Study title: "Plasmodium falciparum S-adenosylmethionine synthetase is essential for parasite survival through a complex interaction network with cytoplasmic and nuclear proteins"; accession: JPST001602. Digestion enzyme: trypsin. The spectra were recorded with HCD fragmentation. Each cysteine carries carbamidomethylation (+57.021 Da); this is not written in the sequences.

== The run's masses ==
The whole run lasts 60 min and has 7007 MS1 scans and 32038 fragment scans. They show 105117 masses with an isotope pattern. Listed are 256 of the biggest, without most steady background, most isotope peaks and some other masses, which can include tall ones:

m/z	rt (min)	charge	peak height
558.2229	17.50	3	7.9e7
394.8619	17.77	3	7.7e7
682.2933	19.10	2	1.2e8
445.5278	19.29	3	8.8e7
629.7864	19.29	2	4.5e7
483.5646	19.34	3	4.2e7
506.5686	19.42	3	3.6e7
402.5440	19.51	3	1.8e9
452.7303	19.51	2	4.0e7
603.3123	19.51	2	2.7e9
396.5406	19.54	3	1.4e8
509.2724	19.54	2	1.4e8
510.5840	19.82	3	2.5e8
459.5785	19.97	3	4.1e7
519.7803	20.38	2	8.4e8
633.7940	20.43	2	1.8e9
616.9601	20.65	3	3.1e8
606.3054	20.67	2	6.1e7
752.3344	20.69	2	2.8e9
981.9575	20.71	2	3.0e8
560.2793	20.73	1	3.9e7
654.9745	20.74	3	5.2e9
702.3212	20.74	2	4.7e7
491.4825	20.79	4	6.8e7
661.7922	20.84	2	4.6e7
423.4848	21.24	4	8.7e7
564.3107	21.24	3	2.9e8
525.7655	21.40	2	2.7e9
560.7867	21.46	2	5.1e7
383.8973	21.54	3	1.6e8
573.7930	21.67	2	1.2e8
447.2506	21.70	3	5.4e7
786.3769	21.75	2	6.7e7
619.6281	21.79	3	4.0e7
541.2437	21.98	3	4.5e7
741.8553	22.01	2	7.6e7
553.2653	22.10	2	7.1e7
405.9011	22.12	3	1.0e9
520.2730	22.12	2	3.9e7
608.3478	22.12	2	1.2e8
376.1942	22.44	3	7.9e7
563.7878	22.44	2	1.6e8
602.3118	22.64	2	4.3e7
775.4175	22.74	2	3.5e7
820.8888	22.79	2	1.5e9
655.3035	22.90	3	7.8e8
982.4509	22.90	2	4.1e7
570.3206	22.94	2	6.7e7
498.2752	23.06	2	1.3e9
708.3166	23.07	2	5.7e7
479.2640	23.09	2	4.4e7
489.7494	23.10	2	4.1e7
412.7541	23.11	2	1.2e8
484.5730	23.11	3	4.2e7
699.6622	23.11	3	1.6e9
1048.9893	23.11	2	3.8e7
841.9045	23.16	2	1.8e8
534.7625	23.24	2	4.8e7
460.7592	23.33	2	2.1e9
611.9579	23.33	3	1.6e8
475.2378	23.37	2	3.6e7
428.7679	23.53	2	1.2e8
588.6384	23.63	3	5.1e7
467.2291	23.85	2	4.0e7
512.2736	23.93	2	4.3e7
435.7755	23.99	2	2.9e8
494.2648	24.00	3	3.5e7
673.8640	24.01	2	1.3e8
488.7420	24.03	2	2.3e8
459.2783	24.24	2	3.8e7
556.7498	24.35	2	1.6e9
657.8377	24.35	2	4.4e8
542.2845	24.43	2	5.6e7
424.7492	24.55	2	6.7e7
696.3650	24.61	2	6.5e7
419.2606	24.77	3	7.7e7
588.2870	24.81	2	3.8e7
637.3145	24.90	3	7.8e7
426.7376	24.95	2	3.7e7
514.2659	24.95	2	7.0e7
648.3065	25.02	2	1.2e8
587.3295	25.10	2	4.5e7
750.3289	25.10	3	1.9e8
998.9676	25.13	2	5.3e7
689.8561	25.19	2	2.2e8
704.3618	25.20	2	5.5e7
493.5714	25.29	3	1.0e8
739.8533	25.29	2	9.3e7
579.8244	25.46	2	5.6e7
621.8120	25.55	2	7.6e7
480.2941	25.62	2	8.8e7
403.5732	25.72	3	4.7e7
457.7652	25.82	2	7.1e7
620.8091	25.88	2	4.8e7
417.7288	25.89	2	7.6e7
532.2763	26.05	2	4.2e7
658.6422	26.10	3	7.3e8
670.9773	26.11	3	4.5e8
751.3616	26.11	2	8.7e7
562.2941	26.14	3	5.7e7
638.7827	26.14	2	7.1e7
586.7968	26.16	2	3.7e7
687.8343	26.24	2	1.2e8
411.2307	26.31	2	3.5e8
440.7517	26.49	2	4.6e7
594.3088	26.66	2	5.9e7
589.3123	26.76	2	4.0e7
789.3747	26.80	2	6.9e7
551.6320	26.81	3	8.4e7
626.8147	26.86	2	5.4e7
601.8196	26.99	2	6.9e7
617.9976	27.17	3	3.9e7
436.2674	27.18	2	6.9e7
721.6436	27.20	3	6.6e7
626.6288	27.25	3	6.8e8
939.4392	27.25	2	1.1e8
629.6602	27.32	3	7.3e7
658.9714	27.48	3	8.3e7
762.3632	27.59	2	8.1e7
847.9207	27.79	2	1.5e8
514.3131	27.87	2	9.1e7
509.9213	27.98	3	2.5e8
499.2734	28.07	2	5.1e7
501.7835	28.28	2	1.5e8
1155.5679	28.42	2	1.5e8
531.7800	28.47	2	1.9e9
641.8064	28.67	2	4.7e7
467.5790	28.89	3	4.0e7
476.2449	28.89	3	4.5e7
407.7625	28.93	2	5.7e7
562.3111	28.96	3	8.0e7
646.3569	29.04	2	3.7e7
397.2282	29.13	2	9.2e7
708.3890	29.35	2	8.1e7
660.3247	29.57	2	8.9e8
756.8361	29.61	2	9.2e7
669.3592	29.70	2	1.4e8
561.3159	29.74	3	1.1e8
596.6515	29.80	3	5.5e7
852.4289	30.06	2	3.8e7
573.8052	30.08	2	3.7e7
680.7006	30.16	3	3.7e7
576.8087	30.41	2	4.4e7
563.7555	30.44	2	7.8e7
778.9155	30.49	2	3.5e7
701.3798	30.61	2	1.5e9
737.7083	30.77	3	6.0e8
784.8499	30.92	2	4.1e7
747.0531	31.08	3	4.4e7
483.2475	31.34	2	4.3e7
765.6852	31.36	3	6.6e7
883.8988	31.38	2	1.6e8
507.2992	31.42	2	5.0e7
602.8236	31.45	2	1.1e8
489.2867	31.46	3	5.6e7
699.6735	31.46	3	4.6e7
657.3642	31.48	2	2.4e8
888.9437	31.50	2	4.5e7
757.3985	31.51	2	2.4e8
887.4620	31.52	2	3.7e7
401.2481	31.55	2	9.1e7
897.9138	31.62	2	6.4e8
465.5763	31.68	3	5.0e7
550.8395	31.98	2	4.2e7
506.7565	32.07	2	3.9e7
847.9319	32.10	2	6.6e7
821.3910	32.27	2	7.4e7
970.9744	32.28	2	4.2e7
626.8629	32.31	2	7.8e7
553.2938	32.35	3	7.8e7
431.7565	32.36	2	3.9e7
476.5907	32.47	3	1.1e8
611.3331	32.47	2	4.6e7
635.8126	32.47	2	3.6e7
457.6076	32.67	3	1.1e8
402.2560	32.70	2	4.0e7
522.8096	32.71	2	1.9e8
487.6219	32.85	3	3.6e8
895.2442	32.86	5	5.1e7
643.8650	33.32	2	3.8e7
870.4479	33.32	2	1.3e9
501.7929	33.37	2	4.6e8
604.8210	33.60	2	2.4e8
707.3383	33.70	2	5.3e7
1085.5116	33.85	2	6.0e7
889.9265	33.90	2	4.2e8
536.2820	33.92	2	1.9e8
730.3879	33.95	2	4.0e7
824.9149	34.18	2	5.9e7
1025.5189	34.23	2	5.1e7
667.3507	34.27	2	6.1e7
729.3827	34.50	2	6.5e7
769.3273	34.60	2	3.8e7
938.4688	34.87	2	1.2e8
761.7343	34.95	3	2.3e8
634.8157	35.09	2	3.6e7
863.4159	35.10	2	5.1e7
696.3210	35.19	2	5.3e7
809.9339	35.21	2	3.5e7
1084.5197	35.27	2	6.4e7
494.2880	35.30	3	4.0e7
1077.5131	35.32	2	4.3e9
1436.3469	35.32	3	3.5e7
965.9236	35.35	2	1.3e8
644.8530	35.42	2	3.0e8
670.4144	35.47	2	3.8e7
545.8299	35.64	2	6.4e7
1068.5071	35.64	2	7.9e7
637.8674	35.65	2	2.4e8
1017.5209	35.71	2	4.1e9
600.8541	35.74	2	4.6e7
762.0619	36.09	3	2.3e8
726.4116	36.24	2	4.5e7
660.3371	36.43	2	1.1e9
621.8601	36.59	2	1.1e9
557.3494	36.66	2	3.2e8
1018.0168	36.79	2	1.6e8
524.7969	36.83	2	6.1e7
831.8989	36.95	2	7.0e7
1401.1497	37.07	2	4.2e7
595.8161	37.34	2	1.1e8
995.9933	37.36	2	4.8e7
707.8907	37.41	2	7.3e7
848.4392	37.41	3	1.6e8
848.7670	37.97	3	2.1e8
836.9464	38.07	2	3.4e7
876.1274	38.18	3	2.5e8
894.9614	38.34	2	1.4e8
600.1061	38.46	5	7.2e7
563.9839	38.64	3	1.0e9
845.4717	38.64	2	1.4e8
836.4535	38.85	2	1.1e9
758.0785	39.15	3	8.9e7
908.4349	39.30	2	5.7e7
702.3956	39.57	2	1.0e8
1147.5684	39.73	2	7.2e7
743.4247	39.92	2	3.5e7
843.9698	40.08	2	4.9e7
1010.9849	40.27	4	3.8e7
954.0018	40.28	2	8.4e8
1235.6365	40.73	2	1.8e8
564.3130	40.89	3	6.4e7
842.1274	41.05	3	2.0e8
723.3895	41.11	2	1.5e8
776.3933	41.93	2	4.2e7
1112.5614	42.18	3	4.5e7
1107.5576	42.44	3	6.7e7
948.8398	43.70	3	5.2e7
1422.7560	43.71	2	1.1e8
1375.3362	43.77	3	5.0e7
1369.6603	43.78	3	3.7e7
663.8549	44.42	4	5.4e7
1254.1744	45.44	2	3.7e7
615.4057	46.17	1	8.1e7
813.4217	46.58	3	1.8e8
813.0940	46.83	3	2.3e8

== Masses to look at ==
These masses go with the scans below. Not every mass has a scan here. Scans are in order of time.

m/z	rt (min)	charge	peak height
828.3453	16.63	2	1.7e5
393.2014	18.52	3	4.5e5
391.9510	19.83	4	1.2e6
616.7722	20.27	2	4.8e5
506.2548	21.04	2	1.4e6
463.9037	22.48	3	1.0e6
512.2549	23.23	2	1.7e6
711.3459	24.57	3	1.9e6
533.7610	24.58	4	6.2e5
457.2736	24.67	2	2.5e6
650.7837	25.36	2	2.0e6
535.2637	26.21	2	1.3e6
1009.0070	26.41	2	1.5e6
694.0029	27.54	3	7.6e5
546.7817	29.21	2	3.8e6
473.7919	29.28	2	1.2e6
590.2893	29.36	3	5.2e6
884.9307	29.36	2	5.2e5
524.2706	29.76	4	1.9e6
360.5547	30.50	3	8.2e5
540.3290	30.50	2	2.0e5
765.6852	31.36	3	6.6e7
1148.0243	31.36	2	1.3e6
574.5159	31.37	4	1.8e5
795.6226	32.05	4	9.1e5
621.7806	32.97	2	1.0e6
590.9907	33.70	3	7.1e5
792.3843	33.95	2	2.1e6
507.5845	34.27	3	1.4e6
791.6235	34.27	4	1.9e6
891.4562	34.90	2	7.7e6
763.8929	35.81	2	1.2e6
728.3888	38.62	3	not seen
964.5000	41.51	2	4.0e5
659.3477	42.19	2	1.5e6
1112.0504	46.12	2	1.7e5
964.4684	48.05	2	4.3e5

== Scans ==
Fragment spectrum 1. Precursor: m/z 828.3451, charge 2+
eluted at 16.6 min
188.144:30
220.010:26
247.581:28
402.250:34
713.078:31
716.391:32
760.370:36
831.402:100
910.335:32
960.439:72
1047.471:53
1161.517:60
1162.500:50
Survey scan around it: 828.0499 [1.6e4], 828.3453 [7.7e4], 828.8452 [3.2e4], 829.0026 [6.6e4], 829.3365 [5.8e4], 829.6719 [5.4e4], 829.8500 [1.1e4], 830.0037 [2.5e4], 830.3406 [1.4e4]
Ranking:
- SDYENSEANEDNIR - fairly confident, 90%
Ions assigned: y3 402.250 | y6 760.370 | y7 831.402 | y8 960.439 | y9 1047.471 | y10 1161.517

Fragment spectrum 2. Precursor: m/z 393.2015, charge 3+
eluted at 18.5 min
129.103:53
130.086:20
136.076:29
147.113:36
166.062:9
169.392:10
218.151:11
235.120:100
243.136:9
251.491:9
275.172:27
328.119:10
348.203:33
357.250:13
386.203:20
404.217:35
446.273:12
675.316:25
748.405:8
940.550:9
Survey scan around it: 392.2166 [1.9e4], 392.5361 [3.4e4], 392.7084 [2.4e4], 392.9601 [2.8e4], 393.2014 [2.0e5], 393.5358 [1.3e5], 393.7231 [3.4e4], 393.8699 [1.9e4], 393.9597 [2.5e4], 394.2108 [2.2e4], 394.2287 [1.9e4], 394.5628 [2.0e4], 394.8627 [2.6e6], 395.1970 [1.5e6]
Ranking:
- PHIPDDVEGAK - confident, 99%
Ions assigned: y1-H2O 129.103 | y1-NH3 130.086 | y1 147.113 | y2 218.151 | b2 235.120 | y5-H2O^2 243.136 | y3 275.172 | b3 348.203 | y4-H2O 386.203 | y4 404.217 | b6 675.316

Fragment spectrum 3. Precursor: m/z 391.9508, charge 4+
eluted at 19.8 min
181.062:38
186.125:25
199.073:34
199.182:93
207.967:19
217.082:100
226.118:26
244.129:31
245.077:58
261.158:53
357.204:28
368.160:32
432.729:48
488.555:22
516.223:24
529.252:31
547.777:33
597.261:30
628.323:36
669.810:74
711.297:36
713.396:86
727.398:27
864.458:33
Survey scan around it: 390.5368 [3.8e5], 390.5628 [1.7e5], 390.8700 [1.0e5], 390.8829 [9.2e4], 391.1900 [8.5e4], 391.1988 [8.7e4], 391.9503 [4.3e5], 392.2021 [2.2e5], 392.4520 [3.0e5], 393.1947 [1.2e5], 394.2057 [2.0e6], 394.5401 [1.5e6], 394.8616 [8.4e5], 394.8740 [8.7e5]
Ranking:
- IIDETEHVVHMNK - confident, 99%
Ions assigned: a2 199.182 | int. DE-CO 217.082 | y2-NH3 244.129 | int. DE 245.077 | y2 261.158 | int. TEH 368.160 | y7^2 432.729 | y4 529.252 | y9^2 547.777 | y5 628.323 | y11^2 669.810 | y6 727.398 | y7 864.458

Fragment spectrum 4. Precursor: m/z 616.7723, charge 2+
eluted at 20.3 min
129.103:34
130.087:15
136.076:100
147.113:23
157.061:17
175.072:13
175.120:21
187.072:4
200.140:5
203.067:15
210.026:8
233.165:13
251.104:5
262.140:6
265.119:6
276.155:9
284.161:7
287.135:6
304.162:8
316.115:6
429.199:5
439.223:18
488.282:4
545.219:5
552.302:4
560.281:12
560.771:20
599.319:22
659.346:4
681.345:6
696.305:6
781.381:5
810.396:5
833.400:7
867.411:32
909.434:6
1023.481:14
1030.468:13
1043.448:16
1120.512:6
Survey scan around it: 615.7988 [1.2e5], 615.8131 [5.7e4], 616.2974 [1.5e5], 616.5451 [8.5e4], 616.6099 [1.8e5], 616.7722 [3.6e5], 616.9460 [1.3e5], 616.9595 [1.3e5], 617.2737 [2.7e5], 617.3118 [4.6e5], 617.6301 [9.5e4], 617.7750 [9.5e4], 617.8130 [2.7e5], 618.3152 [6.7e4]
Ranking:
- SDYGEEIYEK - confident, 99%
Ions assigned: y1-H2O 129.103 | y1-NH3 130.087 | immonium Y 136.076 | y1 147.113 | a2 175.072 | int. GE 187.072 | b2 203.067 | y2 276.155 | int. GEE 316.115 | int. GEEI 429.199 | y3 439.223 | y4 552.302 | y5 681.345 | y6 810.396 | y7 867.411 | y8 1030.468

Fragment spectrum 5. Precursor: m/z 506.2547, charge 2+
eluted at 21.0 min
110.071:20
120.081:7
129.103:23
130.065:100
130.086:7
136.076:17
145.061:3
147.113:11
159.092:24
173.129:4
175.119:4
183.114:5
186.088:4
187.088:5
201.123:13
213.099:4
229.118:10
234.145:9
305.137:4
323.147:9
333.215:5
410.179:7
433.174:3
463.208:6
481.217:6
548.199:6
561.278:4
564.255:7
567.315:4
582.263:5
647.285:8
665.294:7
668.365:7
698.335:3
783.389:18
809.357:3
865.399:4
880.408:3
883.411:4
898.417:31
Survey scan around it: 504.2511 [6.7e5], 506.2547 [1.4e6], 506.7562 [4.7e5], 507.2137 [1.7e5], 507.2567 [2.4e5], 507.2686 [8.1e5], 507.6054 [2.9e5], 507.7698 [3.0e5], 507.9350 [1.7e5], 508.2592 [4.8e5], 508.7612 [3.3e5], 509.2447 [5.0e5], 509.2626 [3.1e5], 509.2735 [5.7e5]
Ranking:
- IDDTSFVSK - confident, 99%
Ions assigned: immonium F 120.081 | y1-H2O 129.103 | y1-NH3 130.086 | y1 147.113 | a2 201.123 | b2 229.118 | y2 234.145 | y3 333.215 | y5 567.315 | y6 668.365 | y7 783.389 | b8 865.399 | y8-H2O 880.408 | y8 898.417

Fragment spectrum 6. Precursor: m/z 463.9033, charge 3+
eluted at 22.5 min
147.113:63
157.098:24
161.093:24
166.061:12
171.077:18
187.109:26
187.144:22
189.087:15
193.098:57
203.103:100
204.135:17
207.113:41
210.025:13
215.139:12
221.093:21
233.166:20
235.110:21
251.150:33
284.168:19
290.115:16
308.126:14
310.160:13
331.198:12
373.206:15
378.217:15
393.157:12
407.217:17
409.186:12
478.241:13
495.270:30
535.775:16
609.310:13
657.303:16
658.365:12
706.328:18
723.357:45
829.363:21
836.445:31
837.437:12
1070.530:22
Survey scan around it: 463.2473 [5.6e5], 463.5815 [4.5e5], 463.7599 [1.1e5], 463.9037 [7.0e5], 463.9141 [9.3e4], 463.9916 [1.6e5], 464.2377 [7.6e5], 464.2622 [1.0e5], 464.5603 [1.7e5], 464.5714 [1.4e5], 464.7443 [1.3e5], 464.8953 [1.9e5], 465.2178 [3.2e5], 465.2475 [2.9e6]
Ranking:
- VGYSFINNPNHK - confident, 99%
Ions assigned: y1 147.113 | b2 157.098 | int. GYS-H2O 290.115 | int. GYS 308.126 | y4-NH3 478.241 | y4 495.270 | y9^2 535.775 | y5 609.310 | y6-NH3 706.328 | y6 723.357 | y7 836.445

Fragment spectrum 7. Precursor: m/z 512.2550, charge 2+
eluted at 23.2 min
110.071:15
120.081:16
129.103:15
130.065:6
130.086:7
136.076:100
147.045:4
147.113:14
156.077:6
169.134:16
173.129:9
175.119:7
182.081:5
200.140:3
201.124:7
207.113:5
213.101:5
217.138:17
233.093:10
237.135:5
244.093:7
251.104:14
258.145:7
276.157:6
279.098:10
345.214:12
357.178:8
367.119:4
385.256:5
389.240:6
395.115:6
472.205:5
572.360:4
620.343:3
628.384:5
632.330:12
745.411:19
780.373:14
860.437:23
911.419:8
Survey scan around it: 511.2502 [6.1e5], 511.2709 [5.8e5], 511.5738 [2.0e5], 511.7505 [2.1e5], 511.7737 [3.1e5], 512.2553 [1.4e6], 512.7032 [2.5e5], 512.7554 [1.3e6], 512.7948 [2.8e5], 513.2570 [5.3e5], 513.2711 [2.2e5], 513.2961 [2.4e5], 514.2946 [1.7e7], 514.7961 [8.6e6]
Ranking:
- YDINELEK - confident, 99%
Ions assigned: y1-H2O 129.103 | y1-NH3 130.086 | immonium Y 136.076 | y1 147.113 | int. NE 244.093 | a2 251.104 | y2-H2O 258.145 | y2 276.157 | b2 279.098 | int. INE 357.178 | y3 389.240 | int. DINE 472.205 | y5 632.330 | y6 745.411 | y7 860.437

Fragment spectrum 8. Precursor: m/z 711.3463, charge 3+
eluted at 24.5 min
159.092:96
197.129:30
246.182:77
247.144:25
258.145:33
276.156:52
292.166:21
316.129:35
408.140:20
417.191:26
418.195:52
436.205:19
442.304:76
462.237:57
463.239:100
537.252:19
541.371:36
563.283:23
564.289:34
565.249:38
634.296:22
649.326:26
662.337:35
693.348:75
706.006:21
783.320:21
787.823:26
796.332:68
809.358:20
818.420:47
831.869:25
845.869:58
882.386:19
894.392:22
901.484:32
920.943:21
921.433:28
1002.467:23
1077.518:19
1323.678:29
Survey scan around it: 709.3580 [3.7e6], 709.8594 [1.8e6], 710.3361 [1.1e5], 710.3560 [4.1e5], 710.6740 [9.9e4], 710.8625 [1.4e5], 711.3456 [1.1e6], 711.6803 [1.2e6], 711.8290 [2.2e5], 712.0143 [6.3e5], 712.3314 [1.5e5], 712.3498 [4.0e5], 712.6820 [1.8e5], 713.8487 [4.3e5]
Ranking:
- KYEDICPTSHNMDVPVVK - confident, 99%
Ions assigned: y2 246.182 | b2 292.166 | int. YED 408.140 | y4 442.304 | y5 541.371 | b5 649.326 | y12^2 662.337 | b13-NH3^2 787.823 | b13^2 796.332 | b6 809.358 | b14^2 845.869 | b15^2 894.392 | y8 901.484 | y16^2 920.943 | y17^2 1002.467 | y12 1323.678

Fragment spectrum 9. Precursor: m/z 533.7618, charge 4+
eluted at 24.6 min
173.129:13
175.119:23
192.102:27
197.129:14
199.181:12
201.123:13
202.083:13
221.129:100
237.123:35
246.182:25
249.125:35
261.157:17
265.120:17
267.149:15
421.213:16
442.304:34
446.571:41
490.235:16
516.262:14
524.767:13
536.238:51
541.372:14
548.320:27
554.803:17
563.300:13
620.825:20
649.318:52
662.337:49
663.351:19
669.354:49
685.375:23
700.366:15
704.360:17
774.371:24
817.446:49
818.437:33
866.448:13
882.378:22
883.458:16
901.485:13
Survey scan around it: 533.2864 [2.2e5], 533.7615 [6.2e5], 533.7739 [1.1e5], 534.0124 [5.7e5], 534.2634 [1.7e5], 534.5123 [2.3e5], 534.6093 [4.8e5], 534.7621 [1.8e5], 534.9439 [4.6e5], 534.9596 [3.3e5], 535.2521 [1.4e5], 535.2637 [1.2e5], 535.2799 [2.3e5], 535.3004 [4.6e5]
The same neutral mass as scan 8, at another charge and at about the same time. The peaks in common include scan 8's b5, y2, y4, y5, y8 and y12^2.
Ranking:
- KYEDICPTSHNMDVPVVK - confident, 99%
Ions assigned: y3^2 173.129 | y2 246.182 | b3 421.213 | y4 442.304 | b4 536.238 | y5 541.372 | y10^2 563.300 | b5 649.318 | y12^2 662.337 | y8 901.485

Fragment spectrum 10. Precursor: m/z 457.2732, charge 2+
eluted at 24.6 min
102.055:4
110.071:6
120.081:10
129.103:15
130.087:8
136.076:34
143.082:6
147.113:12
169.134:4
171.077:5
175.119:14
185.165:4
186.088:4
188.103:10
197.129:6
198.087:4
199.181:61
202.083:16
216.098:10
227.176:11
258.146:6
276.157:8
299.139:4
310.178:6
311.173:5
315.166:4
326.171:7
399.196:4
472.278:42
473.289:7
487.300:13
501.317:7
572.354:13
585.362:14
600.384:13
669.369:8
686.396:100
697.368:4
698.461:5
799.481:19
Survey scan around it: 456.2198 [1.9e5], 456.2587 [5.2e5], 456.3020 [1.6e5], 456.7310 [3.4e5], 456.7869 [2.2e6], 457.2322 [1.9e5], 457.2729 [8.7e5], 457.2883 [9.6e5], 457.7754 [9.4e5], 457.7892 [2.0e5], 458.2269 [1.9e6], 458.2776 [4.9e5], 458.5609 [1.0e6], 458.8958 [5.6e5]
Ranking:
- NTLIPVEK - confident, 99%
Ions assigned: immonium E 102.055 | y1-H2O 129.103 | y1-NH3 130.087 | y1 147.113 | a2 188.103 | b2-H2O 198.087 | b2 216.098 | y2-H2O 258.146 | y2 276.157 | b3-H2O 311.173 | int. PVE 326.171 | y4 472.278 | y5 585.362
Another precursor seems to contribute: IINANVLR [z=2] - y1 175.119 | b2 227.176 | y4 501.317 | y5 572.354 | y6 686.396 | y7 799.481

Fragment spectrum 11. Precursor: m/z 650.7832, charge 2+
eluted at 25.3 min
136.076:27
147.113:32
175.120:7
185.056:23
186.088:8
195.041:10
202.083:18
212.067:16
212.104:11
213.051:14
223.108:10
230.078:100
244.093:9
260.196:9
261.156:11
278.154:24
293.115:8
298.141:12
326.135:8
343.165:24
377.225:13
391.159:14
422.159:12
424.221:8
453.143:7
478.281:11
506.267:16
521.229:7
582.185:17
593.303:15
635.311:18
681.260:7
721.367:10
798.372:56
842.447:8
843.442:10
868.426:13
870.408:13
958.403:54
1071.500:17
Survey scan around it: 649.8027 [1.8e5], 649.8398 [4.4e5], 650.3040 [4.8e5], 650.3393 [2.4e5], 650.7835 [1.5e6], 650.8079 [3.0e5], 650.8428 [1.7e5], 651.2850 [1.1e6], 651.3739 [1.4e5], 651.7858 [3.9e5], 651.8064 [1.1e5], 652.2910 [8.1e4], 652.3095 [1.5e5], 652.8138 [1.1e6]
Ranking:
- DNLCYEEVMK - confident, 99%
Ions assigned: immonium Y 136.076 | y1 147.113 | a2 202.083 | b2-H2O 212.067 | b2-NH3 213.051 | b2 230.078 | y2 278.154 | int. YE 293.115 | b3-NH3 326.135 | b3 343.165 | y3 377.225 | int. YEE 422.159 | int. CYE 453.143 | y4 506.267 | int. YEEV 521.229 | int. CYEE 582.185 | y5 635.311 | y6 798.372 | y7 958.403 | y8 1071.500

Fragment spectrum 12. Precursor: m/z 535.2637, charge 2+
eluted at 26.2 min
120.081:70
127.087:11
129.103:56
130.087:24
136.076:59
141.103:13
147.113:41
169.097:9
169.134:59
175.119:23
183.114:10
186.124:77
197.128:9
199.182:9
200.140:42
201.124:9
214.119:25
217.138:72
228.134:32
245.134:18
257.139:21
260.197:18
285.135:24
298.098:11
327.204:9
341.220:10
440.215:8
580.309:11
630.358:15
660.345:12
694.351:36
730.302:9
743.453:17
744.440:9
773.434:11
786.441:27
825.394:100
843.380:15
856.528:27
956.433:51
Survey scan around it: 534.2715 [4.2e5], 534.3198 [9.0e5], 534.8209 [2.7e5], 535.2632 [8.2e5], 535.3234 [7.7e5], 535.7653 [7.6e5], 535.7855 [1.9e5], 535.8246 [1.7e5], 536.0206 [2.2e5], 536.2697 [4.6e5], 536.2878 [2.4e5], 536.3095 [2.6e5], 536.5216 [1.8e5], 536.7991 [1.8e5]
Ranking:
- IMMNEIYR - confident, 99%
Ions assigned: immonium Y 136.076 | y1 175.119 | a2 217.138 | b2 245.134 | y4 580.309 | y5 694.351 | y6 825.394 | y7 956.433

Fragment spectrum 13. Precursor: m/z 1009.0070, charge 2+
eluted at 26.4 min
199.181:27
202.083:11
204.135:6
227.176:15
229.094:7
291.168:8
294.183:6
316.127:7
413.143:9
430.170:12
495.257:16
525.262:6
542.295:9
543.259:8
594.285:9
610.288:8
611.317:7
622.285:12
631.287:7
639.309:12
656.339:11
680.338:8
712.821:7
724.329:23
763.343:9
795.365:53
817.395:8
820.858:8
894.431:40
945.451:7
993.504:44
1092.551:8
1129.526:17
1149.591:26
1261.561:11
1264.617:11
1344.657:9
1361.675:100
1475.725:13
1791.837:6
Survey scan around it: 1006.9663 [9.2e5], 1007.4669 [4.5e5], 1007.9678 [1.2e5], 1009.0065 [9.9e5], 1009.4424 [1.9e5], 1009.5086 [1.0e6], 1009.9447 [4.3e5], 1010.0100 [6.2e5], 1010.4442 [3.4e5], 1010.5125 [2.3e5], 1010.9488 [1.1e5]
Ranking:
- LISNNNPDGVVVANDSNFK - confident, 99%
Ions assigned: a2 199.181 | int. SN 202.083 | b2 227.176 | int. NN 229.094 | y2 294.183 | int. SNN 316.127 | int. SNNN 430.170 | y4 495.257 | b5-NH3 525.262 | b5 542.295 | y5 610.288 | b6-NH3 639.309 | b6 656.339 | y6 724.329 | y7 795.365 | y8 894.431 | y9 993.504 | y11 1149.591 | y12 1264.617 | y13-NH3 1344.657 | y13 1361.675 | y14 1475.725

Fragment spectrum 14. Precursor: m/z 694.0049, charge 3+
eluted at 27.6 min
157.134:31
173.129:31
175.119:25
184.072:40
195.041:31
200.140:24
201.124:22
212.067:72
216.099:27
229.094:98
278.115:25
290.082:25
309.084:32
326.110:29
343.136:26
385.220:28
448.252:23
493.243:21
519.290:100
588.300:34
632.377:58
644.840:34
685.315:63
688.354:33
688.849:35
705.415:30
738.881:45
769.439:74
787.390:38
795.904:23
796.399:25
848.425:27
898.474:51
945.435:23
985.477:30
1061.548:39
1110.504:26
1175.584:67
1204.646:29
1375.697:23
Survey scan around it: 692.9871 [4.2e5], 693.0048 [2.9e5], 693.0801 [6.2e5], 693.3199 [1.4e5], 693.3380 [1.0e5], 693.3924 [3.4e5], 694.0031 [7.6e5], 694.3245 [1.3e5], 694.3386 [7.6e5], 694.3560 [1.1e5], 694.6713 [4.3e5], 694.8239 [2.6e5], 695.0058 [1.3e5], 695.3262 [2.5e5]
Ranking:
- NNNFNTSLNYEHIASSVR - confident, 99%
Ions assigned: int. SL-CO 173.129 | y1 175.119 | int. SL 201.124 | b2-NH3 212.067 | int. NT 216.099 | b2 229.094 | int. NY 278.115 | b3-NH3 326.110 | b3 343.136 | y7^2 385.220 | y4 448.252 | y5 519.290 | y10^2 588.300 | y6 632.377 | y11^2 644.840 | y12^2 688.354 | y12^2+i 688.849 | y13^2 738.881 | y7 769.439 | y14-NH3^2 787.390 | y14^2 795.904 | y14^2+i 796.399 | y8 898.474 | y9 1061.548 | y10 1175.584 | y12 1375.697

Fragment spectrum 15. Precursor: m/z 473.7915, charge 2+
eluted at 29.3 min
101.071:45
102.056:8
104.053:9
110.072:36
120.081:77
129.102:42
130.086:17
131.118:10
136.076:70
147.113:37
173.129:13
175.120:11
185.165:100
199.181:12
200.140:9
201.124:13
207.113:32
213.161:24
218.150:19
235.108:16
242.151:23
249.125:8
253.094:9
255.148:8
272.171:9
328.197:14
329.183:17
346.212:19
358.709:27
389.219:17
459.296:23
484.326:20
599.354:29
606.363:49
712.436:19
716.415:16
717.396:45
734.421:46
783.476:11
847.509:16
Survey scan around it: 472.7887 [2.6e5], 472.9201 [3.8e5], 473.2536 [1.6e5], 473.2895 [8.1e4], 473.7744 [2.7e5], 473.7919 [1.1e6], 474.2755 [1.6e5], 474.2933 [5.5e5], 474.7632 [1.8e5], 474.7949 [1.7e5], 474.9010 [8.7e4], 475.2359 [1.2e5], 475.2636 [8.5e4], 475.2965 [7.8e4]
Ranking:
- VLQFLQAK - confident, 99%
Ions assigned: immonium Q 101.071 | immonium F 120.081 | y1-H2O 129.102 | y1-NH3 130.086 | y1 147.113 | a2 185.165 | y2-H2O 200.140 | y2-NH3 201.124 | b2 213.161 | y2 218.150 | int. LQ 242.151 | y3-H2O 328.197 | y3-NH3 329.183 | y3 346.212 | int. LQF 389.219 | y4 459.296 | y5 606.363 | y6-NH3 717.396 | y6 734.421 | y7 847.509

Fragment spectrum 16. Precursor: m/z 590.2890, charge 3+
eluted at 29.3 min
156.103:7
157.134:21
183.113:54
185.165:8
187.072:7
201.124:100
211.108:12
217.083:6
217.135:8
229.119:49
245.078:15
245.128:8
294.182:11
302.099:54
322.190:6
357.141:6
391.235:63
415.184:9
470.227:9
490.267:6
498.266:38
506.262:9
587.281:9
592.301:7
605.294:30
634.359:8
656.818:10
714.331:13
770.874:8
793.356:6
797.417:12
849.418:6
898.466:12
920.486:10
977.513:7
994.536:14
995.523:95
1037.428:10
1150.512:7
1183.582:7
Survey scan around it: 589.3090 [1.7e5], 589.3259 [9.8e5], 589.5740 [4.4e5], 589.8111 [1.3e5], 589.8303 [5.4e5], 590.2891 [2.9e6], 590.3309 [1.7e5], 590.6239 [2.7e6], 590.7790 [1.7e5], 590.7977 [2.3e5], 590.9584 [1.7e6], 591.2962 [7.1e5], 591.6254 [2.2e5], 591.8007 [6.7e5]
Ranking:
- EVLDEGMPTYKDPFK - confident, 99%
Ions assigned: int. EG 187.072 | a2 201.124 | b2-H2O 211.108 | int. DE-CO 217.083 | int. PF-CO 217.135 | b2 229.119 | int. DE 245.078 | int. PF 245.128 | y2 294.182 | int. DEG 302.099 | y3 391.235 | int. LDEG 415.184 | int. PTYK 490.267 | y8^2 498.266 | y4 506.262 | y10^2 592.301 | int. PTYKD 605.294 | y5 634.359 | y11^2 656.818 | y12^2 714.331 | y13^2 770.874 | y6 797.417 | y7 898.466 | y8-H2O 977.513 | y8 995.523 | y10 1183.582

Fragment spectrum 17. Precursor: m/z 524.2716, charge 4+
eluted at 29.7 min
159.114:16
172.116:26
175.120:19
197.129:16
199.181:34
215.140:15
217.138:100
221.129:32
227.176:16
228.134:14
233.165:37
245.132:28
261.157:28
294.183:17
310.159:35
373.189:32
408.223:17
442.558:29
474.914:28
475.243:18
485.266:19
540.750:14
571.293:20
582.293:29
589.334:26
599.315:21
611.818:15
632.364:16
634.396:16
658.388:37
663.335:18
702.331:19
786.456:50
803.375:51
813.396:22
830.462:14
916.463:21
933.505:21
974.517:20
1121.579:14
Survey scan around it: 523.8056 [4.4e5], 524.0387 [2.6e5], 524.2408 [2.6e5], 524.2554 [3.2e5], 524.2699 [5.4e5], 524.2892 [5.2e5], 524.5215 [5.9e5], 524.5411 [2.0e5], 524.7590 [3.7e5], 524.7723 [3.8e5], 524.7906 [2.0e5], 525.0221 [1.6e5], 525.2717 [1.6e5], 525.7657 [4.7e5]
Ranking:
- KENINLCTFDNLDELKK - fairly confident, 90%
Ions assigned: y10^3 408.223 | b4 485.266 | b5-NH3 582.293 | b5 599.315 | y10^2 611.818 | y5 632.364 | y8 974.517 | y9 1121.579

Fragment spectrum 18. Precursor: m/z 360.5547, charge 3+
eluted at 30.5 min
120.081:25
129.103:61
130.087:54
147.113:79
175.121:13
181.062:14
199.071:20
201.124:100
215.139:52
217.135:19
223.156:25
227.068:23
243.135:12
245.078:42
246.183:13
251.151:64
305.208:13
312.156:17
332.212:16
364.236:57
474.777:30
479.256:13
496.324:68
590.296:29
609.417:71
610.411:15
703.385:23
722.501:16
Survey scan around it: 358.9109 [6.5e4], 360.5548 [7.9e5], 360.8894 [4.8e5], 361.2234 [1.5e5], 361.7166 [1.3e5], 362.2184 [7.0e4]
Ranking:
- LEDIIHLVK - confident, 99%
Ions assigned: y1-H2O 129.103 | y1-NH3 130.087 | y1 147.113 | a2 215.139 | int. IH-CO 223.156 | int. ED-H2O 227.068 | b2 243.135 | int. ED 245.078 | y2 246.183 | int. IH 251.151 | y5^2 305.208 | int. IIH 364.236 | y8-H2O^2 474.777 | y4 496.324 | y5 609.417 | b6-H2O 703.385 | y6 722.501

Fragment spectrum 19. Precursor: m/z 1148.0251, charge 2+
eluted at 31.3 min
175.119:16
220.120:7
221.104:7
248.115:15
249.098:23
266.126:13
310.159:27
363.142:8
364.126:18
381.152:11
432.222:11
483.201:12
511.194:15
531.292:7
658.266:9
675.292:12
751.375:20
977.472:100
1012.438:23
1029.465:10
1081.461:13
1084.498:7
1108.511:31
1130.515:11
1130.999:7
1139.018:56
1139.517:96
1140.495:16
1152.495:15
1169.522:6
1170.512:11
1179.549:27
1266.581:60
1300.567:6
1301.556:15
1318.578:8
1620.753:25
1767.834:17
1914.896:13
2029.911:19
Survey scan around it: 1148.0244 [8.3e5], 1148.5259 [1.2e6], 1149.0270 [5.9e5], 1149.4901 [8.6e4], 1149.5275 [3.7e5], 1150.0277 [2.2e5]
Ranking:
- QHDFFK[Biotin]SAMPEGYVQER - fairly confident, 90%
Ions assigned: y1 175.119 | b2-H2O 248.115 | b2-NH3 249.098 | b2 266.126 | b3-H2O 363.142 | b3-NH3 364.126 | b3 381.152 | y3 432.222 | b4-NH3 511.194 | y4 531.292 | b5-NH3 658.266 | b5 675.292 | y6 751.375 | y8 977.472 | b6-NH3 1012.438 | b6 1029.465 | y9 1108.511 | parent-H2O^2 1139.018 | parent-NH3^2 1139.517 | b8-H2O 1169.522 | b8-NH3 1170.512 | y10 1179.549 | y11 1266.581 | b9-H2O 1300.567 | b9-NH3 1301.556 | b9 1318.578 | y12 1620.753 | y13 1767.834 | y14 1914.896 | y15 2029.911

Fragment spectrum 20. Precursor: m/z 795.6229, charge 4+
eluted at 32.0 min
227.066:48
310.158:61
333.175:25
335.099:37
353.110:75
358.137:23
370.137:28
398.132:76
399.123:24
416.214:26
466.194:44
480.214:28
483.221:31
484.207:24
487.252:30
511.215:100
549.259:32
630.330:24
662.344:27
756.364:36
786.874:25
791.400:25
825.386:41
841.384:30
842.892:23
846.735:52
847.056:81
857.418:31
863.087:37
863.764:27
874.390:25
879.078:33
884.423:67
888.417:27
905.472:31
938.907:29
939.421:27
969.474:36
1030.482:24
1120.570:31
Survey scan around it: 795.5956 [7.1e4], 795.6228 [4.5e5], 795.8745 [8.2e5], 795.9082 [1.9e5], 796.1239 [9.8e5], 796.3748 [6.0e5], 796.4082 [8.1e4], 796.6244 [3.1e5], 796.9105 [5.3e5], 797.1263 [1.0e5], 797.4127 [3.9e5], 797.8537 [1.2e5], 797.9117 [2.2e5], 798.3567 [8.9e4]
Ranking:
- EDGNILGHK[Biotin]LEYNYNSHNVYIM[Oxidation]ADK - doubtful, 35%
Ions assigned: b2-H2O 227.066 | y3 333.175 | b4-H2O 398.132 | y4-CH4SO 416.214 | y4 480.214 | b5-H2O 511.215 | int. GHK[Biotin] 549.259 | int. LGHK[Biotin] 662.344 | y6 756.364 | y19^3 846.735 | y14^2 874.390 | y20^3 884.423 | y8-CH4SO 905.472 | y15^2 938.907 | y8 969.474

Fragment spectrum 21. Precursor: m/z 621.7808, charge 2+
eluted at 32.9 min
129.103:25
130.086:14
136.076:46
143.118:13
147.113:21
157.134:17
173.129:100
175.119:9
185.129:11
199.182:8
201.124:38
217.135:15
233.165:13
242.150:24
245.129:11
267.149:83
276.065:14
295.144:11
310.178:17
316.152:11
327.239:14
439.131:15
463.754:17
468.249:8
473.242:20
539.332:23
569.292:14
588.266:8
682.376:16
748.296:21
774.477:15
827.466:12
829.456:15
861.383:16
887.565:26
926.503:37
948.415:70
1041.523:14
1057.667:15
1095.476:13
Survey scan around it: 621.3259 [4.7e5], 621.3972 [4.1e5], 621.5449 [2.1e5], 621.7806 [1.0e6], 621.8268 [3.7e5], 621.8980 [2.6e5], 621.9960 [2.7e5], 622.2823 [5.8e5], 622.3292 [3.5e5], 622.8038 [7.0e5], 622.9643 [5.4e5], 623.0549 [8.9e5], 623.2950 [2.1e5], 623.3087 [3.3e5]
Ranking:
- FFSLCDYYK - confident, 99%
Ions assigned: y1-H2O 129.103 | y1-NH3 130.086 | immonium Y 136.076 | y1 147.113 | a2 267.149 | b2 295.144 | y2 310.178 | int. CDY 439.131 | y3 473.242 | y4 588.266 | y5 748.296 | y6 861.383 | y7 948.415 | y8 1095.476

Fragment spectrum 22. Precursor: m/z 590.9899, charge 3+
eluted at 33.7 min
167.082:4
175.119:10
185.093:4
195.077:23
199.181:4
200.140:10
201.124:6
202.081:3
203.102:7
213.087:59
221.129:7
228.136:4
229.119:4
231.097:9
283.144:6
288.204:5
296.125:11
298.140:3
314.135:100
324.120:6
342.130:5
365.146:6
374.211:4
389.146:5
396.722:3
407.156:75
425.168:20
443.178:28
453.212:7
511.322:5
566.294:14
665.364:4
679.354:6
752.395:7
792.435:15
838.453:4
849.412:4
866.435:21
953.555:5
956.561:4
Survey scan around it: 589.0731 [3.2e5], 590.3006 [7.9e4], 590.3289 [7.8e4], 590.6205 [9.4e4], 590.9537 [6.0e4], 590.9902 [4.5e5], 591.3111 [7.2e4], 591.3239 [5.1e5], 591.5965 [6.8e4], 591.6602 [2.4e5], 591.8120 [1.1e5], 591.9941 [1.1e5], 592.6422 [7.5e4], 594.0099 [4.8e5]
Ranking:
- LNHSLNLINSVIYDR - confident, 99%
Ions assigned: y1 175.119 | a2 200.140 | b2 228.136 | b7^2 396.722 | y3 453.212 | y4 566.294 | y5 665.364 | b6 679.354 | y6 752.395 | b7 792.435 | y7-NH3 849.412 | y7 866.435

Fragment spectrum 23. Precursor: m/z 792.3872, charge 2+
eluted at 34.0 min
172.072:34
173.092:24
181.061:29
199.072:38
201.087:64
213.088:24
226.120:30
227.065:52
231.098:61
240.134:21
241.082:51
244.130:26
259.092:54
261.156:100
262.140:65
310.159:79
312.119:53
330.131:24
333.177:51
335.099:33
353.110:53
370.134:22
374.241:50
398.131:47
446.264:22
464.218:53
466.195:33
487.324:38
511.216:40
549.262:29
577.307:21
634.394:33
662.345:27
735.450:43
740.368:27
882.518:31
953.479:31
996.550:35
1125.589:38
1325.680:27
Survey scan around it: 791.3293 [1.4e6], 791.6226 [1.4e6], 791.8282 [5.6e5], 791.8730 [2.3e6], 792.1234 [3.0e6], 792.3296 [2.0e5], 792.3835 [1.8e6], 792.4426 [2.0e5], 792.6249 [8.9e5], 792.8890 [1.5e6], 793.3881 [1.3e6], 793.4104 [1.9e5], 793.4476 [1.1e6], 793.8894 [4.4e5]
Ranking:
- EEAEENFTFLINK - confident, 99%
Ions assigned: int. EA-CO 173.092 | int. EA 201.087 | a2 231.098 | b2-H2O 241.082 | y2-NH3 244.130 | b2 259.092 | y2 261.156 | b3-H2O 312.119 | b3 330.131 | y3 374.241 | y4 487.324 | y5 634.394 | y6 735.450 | y7 882.518 | y8 996.550 | y9 1125.589 | y11 1325.680

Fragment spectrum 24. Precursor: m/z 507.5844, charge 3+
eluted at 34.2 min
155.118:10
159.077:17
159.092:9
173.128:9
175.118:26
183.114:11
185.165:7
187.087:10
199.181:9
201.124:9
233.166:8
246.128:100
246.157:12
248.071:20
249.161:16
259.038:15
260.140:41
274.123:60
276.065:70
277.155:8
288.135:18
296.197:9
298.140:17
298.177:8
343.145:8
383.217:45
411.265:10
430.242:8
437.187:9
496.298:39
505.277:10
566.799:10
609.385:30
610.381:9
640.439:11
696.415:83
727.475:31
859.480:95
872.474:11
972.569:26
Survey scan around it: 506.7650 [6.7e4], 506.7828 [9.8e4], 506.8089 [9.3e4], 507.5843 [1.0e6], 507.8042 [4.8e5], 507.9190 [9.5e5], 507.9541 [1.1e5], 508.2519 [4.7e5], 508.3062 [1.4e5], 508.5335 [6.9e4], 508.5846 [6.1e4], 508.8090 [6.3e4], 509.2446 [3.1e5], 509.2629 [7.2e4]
Ranking:
- DCICLYSLIHAR - confident, 99%
Ions assigned: int. SL-CO 173.128 | y1 175.118 | int. SL-H2O 183.114 | int. SL 201.124 | int. CI-CO 246.128 | y2 246.157 | a2 248.071 | int. LY-CO 249.161 | int. CI 274.123 | b2 276.065 | int. LY 277.155 | y3 383.217 | y7^2 430.242 | int. CLY 437.187 | y4 496.298 | y9^2 566.799 | y5 609.385 | y6 696.415 | y7 859.480 | y8 972.569

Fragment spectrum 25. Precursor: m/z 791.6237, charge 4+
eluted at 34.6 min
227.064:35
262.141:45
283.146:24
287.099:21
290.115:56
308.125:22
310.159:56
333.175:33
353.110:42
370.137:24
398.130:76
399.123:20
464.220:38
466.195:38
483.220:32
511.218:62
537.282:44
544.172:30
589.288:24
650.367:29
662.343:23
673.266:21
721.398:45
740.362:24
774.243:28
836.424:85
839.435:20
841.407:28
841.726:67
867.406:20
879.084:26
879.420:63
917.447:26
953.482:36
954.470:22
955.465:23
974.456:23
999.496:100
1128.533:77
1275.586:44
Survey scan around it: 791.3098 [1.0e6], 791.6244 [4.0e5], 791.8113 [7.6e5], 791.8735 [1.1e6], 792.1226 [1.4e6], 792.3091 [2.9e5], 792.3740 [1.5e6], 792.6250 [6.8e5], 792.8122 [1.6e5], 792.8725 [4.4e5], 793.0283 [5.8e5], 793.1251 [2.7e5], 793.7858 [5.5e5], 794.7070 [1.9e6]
Ranking:
- EDGNILGHK[Biotin]LEYNYNSHNVYIMADK - doubtful, 35%
Ions assigned: b2-H2O 227.064 | y2 262.141 | int. DGN 287.099 | y3 333.175 | b4-H2O 398.130 | y4 464.220 | b5-H2O 511.218 | y10^2 589.288 | int. LGHK[Biotin] 662.343 | y6 740.362 | y7 839.435 | y19^3 841.407 | y20^3 879.084 | y20^3+i 879.420 | y8 953.482

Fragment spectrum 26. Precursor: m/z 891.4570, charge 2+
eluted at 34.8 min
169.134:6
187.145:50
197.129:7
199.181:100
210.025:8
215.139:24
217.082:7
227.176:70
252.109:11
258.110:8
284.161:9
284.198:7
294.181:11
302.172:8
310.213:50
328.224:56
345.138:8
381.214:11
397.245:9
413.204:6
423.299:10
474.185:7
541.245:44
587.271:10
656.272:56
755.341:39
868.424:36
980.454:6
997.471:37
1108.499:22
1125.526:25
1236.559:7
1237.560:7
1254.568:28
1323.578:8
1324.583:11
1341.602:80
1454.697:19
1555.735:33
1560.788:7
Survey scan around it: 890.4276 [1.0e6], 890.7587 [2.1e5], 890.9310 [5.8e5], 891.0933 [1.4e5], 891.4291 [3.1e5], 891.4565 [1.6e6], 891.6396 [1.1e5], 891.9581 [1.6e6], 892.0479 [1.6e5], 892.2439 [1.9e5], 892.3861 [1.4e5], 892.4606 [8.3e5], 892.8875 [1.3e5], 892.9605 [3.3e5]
Ranking:
- LITLSEQELVDCSFK - confident, 99%
Ions assigned: int. IT-CO 187.145 | int. IT-H2O 197.129 | a2 199.181 | int. IT 215.139 | int. SE 217.082 | b2 227.176 | int. EQ 258.110 | int. TLS-H2O 284.161 | y2 294.181 | int. TLS 302.172 | b3-H2O 310.213 | b3 328.224 | int. SEQ 345.138 | y3 381.214 | b4-H2O 423.299 | int. SEQE 474.185 | y4 541.245 | y5 656.272 | y6 755.341 | y7 868.424 | y8 997.471 | y9-NH3 1108.499 | y9 1125.526 | y10-H2O 1236.559 | y10-H2O+i 1237.560 | y10 1254.568 | y11-NH3 1324.583 | y11 1341.602 | y12 1454.697 | y13 1555.735

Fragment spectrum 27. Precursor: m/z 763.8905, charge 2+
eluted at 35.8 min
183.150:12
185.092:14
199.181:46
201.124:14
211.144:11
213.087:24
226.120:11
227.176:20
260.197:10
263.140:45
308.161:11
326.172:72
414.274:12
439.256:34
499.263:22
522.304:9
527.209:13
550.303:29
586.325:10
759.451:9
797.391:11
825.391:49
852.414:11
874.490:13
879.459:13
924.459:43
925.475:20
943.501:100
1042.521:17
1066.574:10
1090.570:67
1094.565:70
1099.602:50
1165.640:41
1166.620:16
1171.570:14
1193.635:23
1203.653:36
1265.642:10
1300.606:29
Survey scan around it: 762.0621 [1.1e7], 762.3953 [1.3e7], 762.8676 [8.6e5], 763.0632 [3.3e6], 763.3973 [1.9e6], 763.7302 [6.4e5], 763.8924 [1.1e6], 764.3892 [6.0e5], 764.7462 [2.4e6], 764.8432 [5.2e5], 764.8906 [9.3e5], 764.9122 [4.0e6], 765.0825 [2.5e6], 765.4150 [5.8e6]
Ranking:
- LIEEYEEVLFSR - fairly confident, 90%
Ions assigned: a2 199.181 | b2 227.176 | y4 522.304 | y7 879.459 | y8 1042.521 | y9 1171.570 | b10 1265.642 | y10 1300.606

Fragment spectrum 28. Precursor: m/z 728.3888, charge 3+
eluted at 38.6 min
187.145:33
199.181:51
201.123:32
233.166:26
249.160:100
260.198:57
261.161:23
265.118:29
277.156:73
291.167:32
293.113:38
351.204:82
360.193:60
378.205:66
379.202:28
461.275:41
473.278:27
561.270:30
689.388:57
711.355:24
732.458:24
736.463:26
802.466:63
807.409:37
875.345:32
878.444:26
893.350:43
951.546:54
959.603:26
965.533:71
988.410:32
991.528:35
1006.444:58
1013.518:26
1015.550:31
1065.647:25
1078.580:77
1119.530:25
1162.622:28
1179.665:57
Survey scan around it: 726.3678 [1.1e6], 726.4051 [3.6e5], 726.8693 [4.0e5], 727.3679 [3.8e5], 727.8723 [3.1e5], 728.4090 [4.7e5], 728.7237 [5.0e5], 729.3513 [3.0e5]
Ranking:
- NNPHNNDSILINTYISIIK - fairly confident, 90%
Ions assigned: y3^2 187.145 | y2 260.198 | int. TYI-H2O 360.193 | int. TYI 378.205 | y6 736.463 | b8-H2O 875.345 | b8 893.350 | y8 951.546 | b9-H2O 988.410 | b9 1006.444 | b10 1119.530

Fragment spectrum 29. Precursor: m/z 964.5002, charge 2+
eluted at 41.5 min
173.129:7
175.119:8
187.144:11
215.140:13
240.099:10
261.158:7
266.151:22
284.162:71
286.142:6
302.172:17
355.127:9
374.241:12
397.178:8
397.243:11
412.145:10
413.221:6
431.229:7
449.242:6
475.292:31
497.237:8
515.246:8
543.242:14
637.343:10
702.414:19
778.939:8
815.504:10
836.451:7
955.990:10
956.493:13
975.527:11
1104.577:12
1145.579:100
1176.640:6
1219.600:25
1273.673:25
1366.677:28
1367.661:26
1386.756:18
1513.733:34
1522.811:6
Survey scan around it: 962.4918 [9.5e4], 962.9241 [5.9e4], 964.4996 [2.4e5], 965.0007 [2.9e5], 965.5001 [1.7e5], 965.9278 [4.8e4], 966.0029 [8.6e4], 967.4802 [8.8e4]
Ranking:
- LSTIFFDECINITNLK - confident, 99%
Ions assigned: a2 173.129 | int. TI-CO 187.144 | int. TI 215.140 | int. IF 261.158 | b3-H2O 284.162 | b3 302.172 | y3 374.241 | b4-H2O 397.243 | int. STIF 449.242 | y4 475.292 | y6 702.414 | y7 815.504 | parent-NH3^2 955.990 | parent-NH3^2+i 956.493 | y8 975.527 | y9 1104.577 | y10 1219.600 | y11 1366.677 | y12 1513.733

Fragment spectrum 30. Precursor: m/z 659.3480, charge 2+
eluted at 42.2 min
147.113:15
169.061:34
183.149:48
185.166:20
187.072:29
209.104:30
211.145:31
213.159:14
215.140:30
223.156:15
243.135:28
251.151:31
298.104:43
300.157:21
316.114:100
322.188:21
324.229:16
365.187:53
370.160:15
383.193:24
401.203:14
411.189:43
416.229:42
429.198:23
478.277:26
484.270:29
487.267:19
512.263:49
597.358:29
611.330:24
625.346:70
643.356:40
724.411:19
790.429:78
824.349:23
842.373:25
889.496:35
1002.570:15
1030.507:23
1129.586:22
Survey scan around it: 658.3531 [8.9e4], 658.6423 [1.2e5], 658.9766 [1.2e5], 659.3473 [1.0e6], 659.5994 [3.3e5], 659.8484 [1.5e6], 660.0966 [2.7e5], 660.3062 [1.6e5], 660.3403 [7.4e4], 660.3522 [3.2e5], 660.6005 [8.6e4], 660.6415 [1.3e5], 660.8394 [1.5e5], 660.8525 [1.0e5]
Ranking:
- EGELVFGVAHIF - confident, 99%
Ions assigned: b2-H2O 169.061 | int. LV-CO 185.166 | b2 187.072 | int. AH 209.104 | int. LV 213.159 | int. EL-CO 215.140 | int. HI-CO 223.156 | int. EL 243.135 | int. HI 251.151 | b3-H2O 298.104 | int. GEL 300.157 | b3 316.114 | int. AHI 322.188 | a4 401.203 | b4-H2O 411.189 | y3 416.229 | b4 429.198 | y4 487.267 | y6 643.356 | y7 790.429 | y8 889.496 | y9 1002.570

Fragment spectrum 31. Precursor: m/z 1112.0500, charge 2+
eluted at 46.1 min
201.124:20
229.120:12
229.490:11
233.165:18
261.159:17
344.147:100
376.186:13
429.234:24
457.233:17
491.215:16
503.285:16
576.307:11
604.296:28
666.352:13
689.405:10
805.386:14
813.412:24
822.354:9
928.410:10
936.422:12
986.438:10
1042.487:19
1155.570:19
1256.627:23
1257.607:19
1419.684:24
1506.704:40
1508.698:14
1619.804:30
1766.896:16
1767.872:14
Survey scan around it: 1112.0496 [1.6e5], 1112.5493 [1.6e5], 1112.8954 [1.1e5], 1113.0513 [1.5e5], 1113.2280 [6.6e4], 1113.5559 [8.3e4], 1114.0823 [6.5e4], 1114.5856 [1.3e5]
Ranking:
- LDDIFLSYTLNDFYNLEK - confident, 99%
Ions assigned: a2 201.124 | b2 229.120 | int. IF-CO 233.165 | int. IF 261.159 | b3 344.147 | int. DIF 376.186 | a4 429.234 | b4 457.233 | int. DDIF 491.215 | y4 503.285 | a5 576.307 | b5 604.296 | y5 666.352 | y6 813.412 | y8 1042.487 | y9 1155.570 | y10 1256.627 | y11 1419.684 | y12 1506.704 | y13 1619.804 | y14 1766.896

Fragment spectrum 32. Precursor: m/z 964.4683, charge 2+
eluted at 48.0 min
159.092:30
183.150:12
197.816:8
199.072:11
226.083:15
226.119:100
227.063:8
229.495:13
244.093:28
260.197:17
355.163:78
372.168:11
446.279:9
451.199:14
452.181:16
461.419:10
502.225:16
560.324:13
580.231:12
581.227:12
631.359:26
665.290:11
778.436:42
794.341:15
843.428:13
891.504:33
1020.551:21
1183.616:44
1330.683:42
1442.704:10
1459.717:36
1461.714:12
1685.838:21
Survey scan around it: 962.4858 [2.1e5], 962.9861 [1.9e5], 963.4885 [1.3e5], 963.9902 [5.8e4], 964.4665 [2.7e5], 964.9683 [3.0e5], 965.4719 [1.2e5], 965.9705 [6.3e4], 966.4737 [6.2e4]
Ranking:
- ENPQEFYEIFANWLK - confident, 99%
Ions assigned: immonium W 159.092 | b2-H2O 226.083 | int. PQ 226.119 | b2-NH3 227.063 | b2 244.093 | y2 260.197 | int. PQE 355.163 | int. ANW 372.168 | y3 446.279 | b4-H2O 451.199 | b4-NH3 452.181 | y4 560.324 | b5-H2O 580.231 | b5-NH3 581.227 | y5 631.359 | int. PQEFY 665.290 | y6 778.436 | int. PQEFYE 794.341 | y7 891.504 | y8 1020.551 | y9 1183.616 | y10 1330.683 | y11-NH3 1442.704 | y11 1459.717

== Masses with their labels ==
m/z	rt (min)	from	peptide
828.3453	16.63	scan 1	SDYENSEANEDNIR
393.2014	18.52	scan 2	PHIPDDVEGAK
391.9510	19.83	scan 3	IIDETEHVVHMNK
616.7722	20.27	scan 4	SDYGEEIYEK
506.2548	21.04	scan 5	IDDTSFVSK
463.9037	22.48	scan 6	VGYSFINNPNHK
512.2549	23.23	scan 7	YDINELEK
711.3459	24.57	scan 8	KYEDICPTSHNMDVPVVK
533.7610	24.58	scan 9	KYEDICPTSHNMDVPVVK
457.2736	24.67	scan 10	NTLIPVEK
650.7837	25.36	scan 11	DNLCYEEVMK
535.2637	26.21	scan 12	IMMNEIYR
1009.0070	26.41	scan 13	LISNNNPDGVVVANDSNFK
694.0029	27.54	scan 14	NNNFNTSLNYEHIASSVR
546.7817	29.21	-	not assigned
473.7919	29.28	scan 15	VLQFLQAK
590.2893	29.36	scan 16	EVLDEGMPTYKDPFK
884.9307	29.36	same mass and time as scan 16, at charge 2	EVLDEGMPTYKDPFK
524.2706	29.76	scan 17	KENINLCTFDNLDELKK
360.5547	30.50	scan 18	LEDIIHLVK
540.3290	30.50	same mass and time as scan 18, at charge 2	LEDIIHLVK
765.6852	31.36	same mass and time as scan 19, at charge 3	QHDFFK[Biotin]SAMPEGYVQER
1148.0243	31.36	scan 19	QHDFFK[Biotin]SAMPEGYVQER
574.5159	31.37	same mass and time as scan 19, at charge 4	QHDFFK[Biotin]SAMPEGYVQER
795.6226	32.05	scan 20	EDGNILGHK[Biotin]LEYNYNSHNVYIM[Oxidation]ADK (only a guess)
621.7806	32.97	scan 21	FFSLCDYYK
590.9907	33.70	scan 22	LNHSLNLINSVIYDR
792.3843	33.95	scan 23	EEAEENFTFLINK
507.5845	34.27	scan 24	DCICLYSLIHAR
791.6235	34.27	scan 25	EDGNILGHK[Biotin]LEYNYNSHNVYIMADK (only a guess)
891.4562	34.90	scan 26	LITLSEQELVDCSFK
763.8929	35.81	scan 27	LIEEYEEVLFSR
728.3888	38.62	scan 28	NNPHNNDSILINTYISIIK
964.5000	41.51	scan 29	LSTIFFDECINITNLK
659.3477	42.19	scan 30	EGELVFGVAHIF
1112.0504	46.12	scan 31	LDDIFLSYTLNDFYNLEK
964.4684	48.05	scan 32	ENPQEFYEIFANWLK